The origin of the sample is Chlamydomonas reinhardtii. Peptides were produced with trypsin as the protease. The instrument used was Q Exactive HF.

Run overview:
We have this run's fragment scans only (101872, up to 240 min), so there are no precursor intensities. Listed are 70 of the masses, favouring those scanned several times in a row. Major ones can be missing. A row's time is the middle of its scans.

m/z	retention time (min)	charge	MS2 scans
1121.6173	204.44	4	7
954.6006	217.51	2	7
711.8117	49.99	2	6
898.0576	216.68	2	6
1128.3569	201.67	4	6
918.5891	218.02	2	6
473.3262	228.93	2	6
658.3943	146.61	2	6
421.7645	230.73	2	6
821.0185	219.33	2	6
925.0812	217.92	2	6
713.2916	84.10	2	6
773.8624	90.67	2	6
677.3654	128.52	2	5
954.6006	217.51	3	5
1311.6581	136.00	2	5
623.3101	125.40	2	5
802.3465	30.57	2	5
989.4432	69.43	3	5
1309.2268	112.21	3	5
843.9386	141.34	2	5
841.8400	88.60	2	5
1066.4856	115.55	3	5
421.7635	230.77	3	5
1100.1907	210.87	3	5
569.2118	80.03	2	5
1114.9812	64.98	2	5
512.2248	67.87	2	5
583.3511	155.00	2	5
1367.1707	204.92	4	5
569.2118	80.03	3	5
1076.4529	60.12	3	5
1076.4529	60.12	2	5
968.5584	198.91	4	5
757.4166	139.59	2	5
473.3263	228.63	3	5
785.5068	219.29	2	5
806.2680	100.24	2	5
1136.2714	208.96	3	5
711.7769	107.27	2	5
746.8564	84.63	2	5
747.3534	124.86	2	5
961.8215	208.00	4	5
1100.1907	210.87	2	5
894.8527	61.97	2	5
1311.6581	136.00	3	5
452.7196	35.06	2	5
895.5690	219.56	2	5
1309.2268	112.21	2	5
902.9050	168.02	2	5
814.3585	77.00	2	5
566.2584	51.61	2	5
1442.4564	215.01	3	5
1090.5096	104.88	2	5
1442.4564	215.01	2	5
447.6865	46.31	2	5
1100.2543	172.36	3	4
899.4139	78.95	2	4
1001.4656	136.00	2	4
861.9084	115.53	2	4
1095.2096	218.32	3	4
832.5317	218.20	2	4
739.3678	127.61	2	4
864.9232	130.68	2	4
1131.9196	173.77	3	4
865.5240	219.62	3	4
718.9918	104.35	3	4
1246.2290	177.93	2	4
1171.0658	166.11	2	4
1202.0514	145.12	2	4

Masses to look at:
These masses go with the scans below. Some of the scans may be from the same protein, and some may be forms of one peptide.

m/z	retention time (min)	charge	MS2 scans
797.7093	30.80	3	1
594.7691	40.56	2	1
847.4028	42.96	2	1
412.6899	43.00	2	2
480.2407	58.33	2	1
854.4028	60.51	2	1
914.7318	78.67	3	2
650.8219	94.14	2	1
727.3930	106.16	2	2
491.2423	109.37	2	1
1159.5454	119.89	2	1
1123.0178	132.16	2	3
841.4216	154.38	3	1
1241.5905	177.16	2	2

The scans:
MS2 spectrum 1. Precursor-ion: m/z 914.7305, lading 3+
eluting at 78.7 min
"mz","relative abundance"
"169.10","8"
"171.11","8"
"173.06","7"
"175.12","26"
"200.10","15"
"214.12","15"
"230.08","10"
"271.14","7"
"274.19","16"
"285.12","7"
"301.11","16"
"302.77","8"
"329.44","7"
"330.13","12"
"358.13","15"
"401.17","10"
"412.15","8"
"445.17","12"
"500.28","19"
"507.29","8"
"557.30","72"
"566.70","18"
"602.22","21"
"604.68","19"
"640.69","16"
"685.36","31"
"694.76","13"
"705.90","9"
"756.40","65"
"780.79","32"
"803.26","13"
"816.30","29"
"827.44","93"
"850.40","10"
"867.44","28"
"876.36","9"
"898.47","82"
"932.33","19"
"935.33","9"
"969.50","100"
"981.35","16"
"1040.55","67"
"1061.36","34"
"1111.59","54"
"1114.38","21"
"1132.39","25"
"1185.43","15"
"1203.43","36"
Putative peptide: SGGGADGGDEEEAAQGDGAAAAAAAQGPEVR (99%)
Peak annotations:
- 173.06: int DG
- 175.12: y1
- 200.10: int AQ
- 214.12: int AAA
- 230.08: int DGG
- 271.14: int AAQ
- 274.19: y2
- 301.11: int QGD
- 358.13: int QGDG
- 401.17: int EEAA
- 445.17: b6
- 500.28: y4
- 557.30: y5
- 685.36: y6
- 756.40: y7
- 827.44: y8
- 898.47: y9
- 932.33: b11
- 969.50: y10
- 1040.55: y11
- 1061.36: b12
- 1111.59: y12
- 1114.38: b13-H2O
- 1132.39: b13
- 1185.43: b14-H2O
- 1203.43: b14

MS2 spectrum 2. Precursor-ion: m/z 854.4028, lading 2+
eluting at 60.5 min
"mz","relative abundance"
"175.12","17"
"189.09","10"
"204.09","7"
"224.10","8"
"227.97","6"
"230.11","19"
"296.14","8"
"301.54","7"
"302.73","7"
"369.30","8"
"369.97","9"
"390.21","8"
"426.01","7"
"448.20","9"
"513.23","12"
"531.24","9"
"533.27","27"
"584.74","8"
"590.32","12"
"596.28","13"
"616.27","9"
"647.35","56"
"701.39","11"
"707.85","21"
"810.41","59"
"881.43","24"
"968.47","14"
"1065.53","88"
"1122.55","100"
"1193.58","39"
Putative peptide: SGNGAGAAGPSAYGTVQSR (99%)
Peak annotations:
- 175.12: y1
- 390.21: y3
- 533.27: y10^2
- 590.32: y5
- 647.35: y6
- 810.41: y7
- 881.43: y8
- 968.47: y9
- 1065.53: y10
- 1122.55: y11
- 1193.58: y12

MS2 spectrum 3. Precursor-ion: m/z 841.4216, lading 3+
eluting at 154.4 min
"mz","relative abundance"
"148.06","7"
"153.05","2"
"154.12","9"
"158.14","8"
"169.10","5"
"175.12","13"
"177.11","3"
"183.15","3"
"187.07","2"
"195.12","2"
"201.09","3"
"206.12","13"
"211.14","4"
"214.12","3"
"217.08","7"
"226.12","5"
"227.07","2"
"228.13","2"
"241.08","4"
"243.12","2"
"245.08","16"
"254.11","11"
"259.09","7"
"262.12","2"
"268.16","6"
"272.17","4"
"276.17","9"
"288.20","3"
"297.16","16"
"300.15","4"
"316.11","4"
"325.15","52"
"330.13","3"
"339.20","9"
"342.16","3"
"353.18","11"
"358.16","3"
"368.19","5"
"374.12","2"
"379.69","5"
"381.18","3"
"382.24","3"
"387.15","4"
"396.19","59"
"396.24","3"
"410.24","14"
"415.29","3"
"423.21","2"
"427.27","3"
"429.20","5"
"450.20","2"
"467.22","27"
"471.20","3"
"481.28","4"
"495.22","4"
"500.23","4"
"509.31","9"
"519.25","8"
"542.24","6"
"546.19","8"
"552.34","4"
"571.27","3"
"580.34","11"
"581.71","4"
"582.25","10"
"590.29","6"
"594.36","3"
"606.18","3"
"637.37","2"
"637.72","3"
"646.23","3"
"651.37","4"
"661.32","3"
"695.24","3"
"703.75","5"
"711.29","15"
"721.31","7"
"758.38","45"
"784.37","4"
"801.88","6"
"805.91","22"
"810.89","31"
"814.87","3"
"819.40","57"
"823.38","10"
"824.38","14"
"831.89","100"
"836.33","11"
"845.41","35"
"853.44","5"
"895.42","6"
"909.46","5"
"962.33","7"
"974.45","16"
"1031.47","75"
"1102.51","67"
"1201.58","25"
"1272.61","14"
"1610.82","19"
Putative peptide: QAAAAADELAPLGAAVAGESPAAGGETR (90%)
Peak annotations:
- 169.10: int AP
- 175.12: y1
- 183.15: int PL-CO
- 187.07: int AD
- 211.14: int PL
- 214.12: int AAA
- 217.08: int ES
- 227.07: int DE-H2O
- 228.13: int VAG
- 245.08: int DE
- 254.11: b3-NH3
- 268.16: int PLG
- 276.17: y2
- 297.16: int PAAG
- 316.11: int ADE
- 325.15: b4-NH3
- 339.20: int APLG
- 358.16: int DEL
- 379.69: y8^2
- 387.15: int AADE
- 396.19: b5-NH3
- 410.24: int PLGAA
- 423.21: y9^2
- 429.20: int ADEL
- 467.22: b6-NH3
- 509.31: int PLGAAV
- 519.25: y5
- 582.25: b7-NH3
- 590.29: y6
- 661.32: y7
- 711.29: b8-NH3
- 758.38: y8
- 805.91: y18^2
- 824.38: b9-NH3
- 845.41: y9
- 895.42: b10-NH3
- 974.45: y10
- 1031.47: y11
- 1102.51: y12
- 1201.58: y13
- 1272.61: y14
- 1610.82: y18

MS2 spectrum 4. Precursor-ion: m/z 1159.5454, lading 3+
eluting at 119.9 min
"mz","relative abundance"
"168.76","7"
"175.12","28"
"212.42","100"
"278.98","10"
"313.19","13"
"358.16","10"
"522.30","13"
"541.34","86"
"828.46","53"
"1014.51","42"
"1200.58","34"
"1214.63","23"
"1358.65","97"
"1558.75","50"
Putative peptide: AM[+15.9949]EGAVEGGEAGQGLSAESAVTVTGDAGEGTEPGIVR picked at isotope +1 (60%)
Peak annotations:
- 175.12: y1
- 541.34: y5
- 828.46: y8
- 1014.51: y10
- 1200.58: y12
- 1358.65: y14
- 1558.75: y16

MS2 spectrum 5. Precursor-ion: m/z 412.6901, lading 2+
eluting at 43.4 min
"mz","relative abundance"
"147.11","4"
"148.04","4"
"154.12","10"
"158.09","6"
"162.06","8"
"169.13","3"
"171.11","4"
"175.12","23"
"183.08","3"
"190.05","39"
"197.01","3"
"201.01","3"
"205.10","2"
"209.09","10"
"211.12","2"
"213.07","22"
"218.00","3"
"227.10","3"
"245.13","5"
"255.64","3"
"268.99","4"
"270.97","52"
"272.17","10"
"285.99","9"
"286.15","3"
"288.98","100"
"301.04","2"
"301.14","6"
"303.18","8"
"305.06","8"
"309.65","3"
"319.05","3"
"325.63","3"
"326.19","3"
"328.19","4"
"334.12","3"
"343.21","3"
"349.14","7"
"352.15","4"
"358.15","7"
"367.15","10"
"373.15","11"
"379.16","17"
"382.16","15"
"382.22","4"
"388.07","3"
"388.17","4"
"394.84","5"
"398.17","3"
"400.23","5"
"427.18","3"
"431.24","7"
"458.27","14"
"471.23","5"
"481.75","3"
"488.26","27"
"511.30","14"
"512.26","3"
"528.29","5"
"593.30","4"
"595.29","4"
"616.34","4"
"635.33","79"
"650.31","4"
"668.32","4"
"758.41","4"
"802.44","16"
Putative peptide: [+42.0106]-M[+15.9949]FGQGAR (80%)
Peak annotations:
- 158.09: y1-NH3
- 162.06: a1
- 175.12: y1
- 190.05: b1
- 286.15: y3-NH3
- 303.18: y3
- 309.65: y6-NH3^2
- 431.24: y4
- 471.23: y5-NH3
- 488.26: y5
- 635.33: y6

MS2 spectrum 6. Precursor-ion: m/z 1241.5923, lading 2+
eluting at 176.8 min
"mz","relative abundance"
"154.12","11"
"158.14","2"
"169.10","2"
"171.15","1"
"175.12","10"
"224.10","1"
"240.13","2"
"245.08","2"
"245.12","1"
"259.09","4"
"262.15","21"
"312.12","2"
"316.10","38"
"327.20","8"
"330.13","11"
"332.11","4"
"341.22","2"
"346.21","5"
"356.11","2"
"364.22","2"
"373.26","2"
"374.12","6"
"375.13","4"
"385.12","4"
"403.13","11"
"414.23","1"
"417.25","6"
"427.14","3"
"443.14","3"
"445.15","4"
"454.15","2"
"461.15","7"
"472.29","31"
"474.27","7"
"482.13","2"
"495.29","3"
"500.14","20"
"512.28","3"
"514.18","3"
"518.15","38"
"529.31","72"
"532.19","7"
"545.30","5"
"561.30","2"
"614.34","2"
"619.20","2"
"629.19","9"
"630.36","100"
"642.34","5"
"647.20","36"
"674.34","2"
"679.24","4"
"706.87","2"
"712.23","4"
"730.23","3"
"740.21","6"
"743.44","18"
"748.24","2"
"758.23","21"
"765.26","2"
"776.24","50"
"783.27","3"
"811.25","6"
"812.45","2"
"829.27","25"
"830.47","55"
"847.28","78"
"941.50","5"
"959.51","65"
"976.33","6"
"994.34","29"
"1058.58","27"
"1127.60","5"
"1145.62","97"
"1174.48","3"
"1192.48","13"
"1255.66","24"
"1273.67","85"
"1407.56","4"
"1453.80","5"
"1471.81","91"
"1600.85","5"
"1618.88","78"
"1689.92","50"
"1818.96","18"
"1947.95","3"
Putative peptide: QGM[+15.9949]SDEEAFK[+70.0419]QSVESITGPISR (90%)
Peak annotations:
- 175.12: y1
- 245.08: int DE
- 245.12: y2-NH3
- 259.09: int EE
- 262.15: y2
- 312.12: int EEA-H2O
- 316.10: b3-NH3
- 327.20: int K[+70.0419]Q
- 330.13: int EEA
- 332.11: int SDE
- 346.21: int FK[+70.0419]
- 356.11: int DEE-H2O
- 374.12: int DEE
- 403.13: b4-NH3
- 414.23: int K[+70.0419]QS
- 417.25: int AFK[+70.0419]
- 445.15: int DEEA
- 461.15: int SDEE
- 472.29: y4
- 474.27: int FK[+70.0419]Q
- 512.28: y5-NH3
- 518.15: b5-NH3
- 529.31: y5
- 545.30: int AFK[+70.0419]Q
- 561.30: int FK[+70.0419]QS
- 630.36: y6
- 647.20: b6-NH3
- 743.44: y7
- 776.24: b7-NH3
- 830.47: y8
- 847.28: b8-NH3
- 941.50: y9-H2O
- 959.51: y9
- 994.34: b9-NH3
- 1058.58: y10
- 1127.60: y11-H2O
- 1145.62: y11
- 1192.48: b10-NH3
- 1255.66: y12-H2O
- 1273.67: y12
- 1407.56: b12-NH3
- 1453.80: y13-H2O
- 1471.81: y13
- 1618.88: y14
- 1689.92: y15
- 1818.96: y16

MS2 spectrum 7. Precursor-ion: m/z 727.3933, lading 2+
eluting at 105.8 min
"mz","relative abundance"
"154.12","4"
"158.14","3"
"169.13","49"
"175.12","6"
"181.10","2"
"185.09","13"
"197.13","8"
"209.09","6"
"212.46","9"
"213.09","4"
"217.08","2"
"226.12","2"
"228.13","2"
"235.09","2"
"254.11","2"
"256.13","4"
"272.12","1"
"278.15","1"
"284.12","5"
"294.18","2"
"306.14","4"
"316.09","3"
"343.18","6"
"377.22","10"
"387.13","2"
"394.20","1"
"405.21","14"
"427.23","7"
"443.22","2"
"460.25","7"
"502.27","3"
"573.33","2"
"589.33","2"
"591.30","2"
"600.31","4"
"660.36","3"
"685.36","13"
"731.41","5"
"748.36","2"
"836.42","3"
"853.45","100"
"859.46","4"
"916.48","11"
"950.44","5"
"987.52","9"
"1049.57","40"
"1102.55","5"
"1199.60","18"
Putative peptide: [-17.0265]-QPPVPVPAPQPSTR (99%)
Peak annotations:
- 169.13: int PV-CO
- 175.12: y1
- 181.10: a2
- 185.09: int PS
- 197.13: int PV
- 209.09: b2
- 226.12: int PQ
- 278.15: a3
- 294.18: int PPV
- 306.14: b3
- 377.22: a4
- 394.20: int PAPQ
- 405.21: b4
- 427.23: y8^2
- 443.22: y4-NH3
- 460.25: y4
- 502.27: b5
- 685.36: y6
- 853.45: y8
- 1049.57: y10

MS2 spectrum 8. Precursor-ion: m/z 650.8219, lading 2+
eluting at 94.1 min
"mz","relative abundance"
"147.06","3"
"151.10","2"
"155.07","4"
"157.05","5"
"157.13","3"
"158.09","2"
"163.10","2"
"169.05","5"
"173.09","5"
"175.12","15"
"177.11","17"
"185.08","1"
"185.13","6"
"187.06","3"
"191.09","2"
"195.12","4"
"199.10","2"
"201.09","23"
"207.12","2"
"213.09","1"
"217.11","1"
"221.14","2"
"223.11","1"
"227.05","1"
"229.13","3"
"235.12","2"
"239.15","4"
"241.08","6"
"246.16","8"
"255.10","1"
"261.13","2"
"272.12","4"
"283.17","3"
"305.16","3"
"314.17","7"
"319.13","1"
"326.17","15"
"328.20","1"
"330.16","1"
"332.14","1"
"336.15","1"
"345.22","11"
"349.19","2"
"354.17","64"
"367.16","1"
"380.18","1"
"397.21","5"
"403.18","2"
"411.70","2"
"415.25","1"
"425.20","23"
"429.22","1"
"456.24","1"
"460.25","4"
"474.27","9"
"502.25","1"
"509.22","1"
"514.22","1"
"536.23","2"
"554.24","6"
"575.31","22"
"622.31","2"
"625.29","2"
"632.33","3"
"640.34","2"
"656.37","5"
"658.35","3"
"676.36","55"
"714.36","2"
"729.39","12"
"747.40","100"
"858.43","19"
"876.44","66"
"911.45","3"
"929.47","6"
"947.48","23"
Putative peptide: [-17.0265]-QELAEATTEVAR (99%)
Peak annotations:
- 157.13: int LA-CO
- 158.09: y1-NH3
- 173.09: int AT
- 185.13: int LA
- 201.09: int AE
- 213.09: a2
- 229.13: y2-NH3
- 241.08: b2
- 246.16: y2
- 272.12: int AEA
- 314.17: int ELA
- 326.17: a3
- 328.20: y3-NH3
- 330.16: int TEV
- 332.14: int TTE
- 336.15: b3-H2O
- 345.22: y3
- 354.17: b3
- 397.21: a4
- 403.18: int EATT
- 425.20: b4
- 474.27: y4
- 536.23: b5-H2O
- 554.24: b5
- 575.31: y5
- 658.35: y6-H2O
- 676.36: y6
- 729.39: y7-H2O
- 747.40: y7
- 858.43: y8-H2O
- 876.44: y8
- 929.47: y9-H2O
- 947.48: y9

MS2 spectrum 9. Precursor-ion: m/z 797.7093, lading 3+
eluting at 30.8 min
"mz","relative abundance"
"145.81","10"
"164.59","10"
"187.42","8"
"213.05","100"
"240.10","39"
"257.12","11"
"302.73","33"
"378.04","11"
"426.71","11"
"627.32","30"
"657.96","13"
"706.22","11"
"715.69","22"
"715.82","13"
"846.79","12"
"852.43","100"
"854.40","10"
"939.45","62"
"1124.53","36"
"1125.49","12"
Putative peptide: QQQQQGQGQQQGQSPQGGSGPPR (60%)
Peak annotations:
- 240.10: b2-NH3
- 257.12: b2
- 426.71: y9^2
- 627.32: y7
- 852.43: y9
- 939.45: y10
- 1124.53: y12

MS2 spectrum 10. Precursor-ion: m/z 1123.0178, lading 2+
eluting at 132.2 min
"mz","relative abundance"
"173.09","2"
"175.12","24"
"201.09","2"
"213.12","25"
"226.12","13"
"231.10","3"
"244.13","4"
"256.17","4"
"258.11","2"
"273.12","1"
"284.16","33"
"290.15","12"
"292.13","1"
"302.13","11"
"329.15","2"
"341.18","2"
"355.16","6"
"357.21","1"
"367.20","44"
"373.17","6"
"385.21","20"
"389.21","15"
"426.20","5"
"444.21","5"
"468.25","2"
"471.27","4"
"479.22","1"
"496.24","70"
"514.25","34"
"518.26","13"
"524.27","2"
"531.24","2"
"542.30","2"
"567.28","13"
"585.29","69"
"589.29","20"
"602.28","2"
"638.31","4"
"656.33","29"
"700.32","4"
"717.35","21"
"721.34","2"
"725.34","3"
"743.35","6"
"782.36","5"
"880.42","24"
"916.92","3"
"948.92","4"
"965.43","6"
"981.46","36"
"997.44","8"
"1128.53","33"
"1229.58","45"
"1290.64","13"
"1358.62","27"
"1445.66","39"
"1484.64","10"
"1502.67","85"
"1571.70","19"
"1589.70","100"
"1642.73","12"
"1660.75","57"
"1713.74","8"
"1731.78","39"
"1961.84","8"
Putative peptide: unidentified

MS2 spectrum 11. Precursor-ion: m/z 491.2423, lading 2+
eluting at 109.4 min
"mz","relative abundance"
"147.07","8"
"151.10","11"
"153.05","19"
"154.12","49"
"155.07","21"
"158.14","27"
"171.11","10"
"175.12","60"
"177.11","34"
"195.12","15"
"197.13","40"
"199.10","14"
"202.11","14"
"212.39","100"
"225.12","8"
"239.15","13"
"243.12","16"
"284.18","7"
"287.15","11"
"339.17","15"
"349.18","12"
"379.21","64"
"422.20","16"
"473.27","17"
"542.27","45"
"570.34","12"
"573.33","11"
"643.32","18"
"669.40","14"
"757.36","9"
Putative peptide: [-17.0265]-QLNTYGFR (99%)
Peak annotations:
- 197.13: a2
- 225.12: b2
- 339.17: b3
- 379.21: y3
- 422.20: b4-H2O
- 542.27: y4
- 643.32: y5
- 757.36: y6

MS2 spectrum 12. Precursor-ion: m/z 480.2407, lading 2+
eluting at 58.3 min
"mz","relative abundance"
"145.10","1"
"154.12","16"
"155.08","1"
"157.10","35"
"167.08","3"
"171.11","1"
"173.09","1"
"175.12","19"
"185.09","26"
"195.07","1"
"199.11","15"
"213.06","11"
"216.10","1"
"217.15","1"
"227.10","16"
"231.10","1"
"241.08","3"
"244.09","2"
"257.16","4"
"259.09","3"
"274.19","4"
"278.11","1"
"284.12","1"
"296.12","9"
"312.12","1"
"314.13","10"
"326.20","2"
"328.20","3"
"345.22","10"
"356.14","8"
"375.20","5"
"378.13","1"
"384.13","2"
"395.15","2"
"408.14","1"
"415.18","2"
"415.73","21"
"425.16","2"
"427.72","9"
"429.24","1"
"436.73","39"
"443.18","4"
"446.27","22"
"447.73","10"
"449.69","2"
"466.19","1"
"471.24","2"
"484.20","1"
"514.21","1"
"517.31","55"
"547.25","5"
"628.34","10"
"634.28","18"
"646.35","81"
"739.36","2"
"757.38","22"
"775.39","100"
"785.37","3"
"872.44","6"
Putative peptide: SPEEATAVR (99%)
Peak annotations:
- 145.10: int AT-CO
- 155.08: int AT-H2O
- 157.10: a2
- 167.08: b2-H2O
- 171.11: int AV
- 173.09: int AT
- 175.12: y1
- 185.09: b2
- 199.11: int PE-CO
- 227.10: int PE
- 231.10: int EE-CO
- 241.08: int EE-H2O
- 257.16: y2-NH3
- 259.09: int EE
- 274.19: y2
- 296.12: b3-H2O
- 314.13: b3
- 328.20: y3-NH3
- 345.22: y3
- 356.14: int PEE
- 425.16: b4-H2O
- 427.72: y8-H2O^2
- 429.24: y4-NH3
- 436.73: y8^2
- 443.18: b4
- 446.27: y4
- 471.24: p-H2O^2
- 514.21: b5
- 517.31: y5
- 628.34: y6-H2O
- 646.35: y6
- 757.38: y7-H2O
- 775.39: y7
- 785.37: b8
- 872.44: y8

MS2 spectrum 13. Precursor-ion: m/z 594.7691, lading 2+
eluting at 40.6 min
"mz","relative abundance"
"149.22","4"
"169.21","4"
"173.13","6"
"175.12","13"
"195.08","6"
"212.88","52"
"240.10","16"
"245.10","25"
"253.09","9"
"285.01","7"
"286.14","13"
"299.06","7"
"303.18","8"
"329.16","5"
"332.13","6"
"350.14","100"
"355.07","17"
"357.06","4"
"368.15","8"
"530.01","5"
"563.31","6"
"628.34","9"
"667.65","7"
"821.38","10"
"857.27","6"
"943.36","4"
Putative peptide: [-17.0265]-QQQEEM[+15.9949]LQR (80%)
Peak annotations:
- 175.12: y1
- 240.10: b2
- 303.18: y2
- 368.15: b3
- 563.31: y4
- 628.34: y5-CH4SO
- 821.38: y6

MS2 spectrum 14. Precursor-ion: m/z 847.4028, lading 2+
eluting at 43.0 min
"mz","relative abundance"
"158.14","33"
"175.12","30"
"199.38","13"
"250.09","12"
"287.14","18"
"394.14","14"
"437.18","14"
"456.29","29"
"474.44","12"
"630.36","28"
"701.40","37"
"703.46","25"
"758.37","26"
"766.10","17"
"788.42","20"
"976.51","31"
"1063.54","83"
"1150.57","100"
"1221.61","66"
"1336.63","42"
Putative peptide: AASGADASSSTSASSPALR (99%)
Peak annotations:
- 175.12: y1
- 287.14: b4
- 456.29: y4
- 630.36: y6
- 701.40: y7
- 788.42: y8
- 976.51: y10
- 1063.54: y11
- 1150.57: y12
- 1221.61: y13
- 1336.63: y14

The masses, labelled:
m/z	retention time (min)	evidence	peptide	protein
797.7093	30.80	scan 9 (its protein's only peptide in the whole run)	QQQQQGQGQQQGQSPQGGSGPPR (uncertain)	JmjC domain-containing protein (A0A2K3CSE4), if the peptide is right (rests on one peptide)
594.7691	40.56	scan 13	[-17.0265]-QQQEEM[+15.9949]LQR (uncertain)	Uncharacterized protein (A0A2K3DQZ4), if the peptide is right
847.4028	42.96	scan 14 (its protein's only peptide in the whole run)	AASGADASSSTSASSPALR	G domain-containing protein (A0A2K3CXP1) (rests on one peptide)
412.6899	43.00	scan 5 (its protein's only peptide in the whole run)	[+42.0106]-M[+15.9949]FGQGAR (uncertain)	PUM-HD domain-containing protein (A0A2K3D6L9), if the peptide is right (rests on one peptide)
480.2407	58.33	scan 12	SPEEATAVR	Protein kinase domain-containing protein (A0A2K3DBM5)
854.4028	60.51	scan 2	SGNGAGAAGPSAYGTVQSR	non-specific serine/threonine protein kinase (A0A2K3D6M8)
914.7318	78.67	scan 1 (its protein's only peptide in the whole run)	SGGGADGGDEEEAAQGDGAAAAAAAQGPEVR	RNA helicase (A0A2K3D408) (rests on one peptide)
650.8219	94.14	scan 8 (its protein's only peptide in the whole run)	[-17.0265]-QELAEATTEVAR	26S proteasome non-ATPase regulatory subunit 2 homolog (A0A2K3CVU3) (rests on one peptide)
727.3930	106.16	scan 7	[-17.0265]-QPPVPVPAPQPSTR	Histone-lysine N-methyltransferase (A0A2K3DJ44)
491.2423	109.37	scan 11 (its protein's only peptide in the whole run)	[-17.0265]-QLNTYGFR	HSF-type DNA-binding domain-containing protein (A0A2K3DLK8) (rests on one peptide)
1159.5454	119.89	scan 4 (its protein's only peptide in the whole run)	AM[+15.9949]EGAVEGGEAGQGLSAESAVTVTGDAGEGTEPGIVR picked at isotope +1 (uncertain)	Uncharacterized protein (A0A2K3DAL2), if the peptide is right (rests on one peptide)
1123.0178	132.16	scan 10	unknown	-
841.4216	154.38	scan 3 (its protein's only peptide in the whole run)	QAAAAADELAPLGAAVAGESPAAGGETR	DAGKc domain-containing protein (A0A2K3DB02) (rests on one peptide)
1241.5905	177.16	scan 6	QGM[+15.9949]SDEEAFK[+70.0419]QSVESITGPISR	Acetohydroxy-acid reductoisomerase (A8IAT4)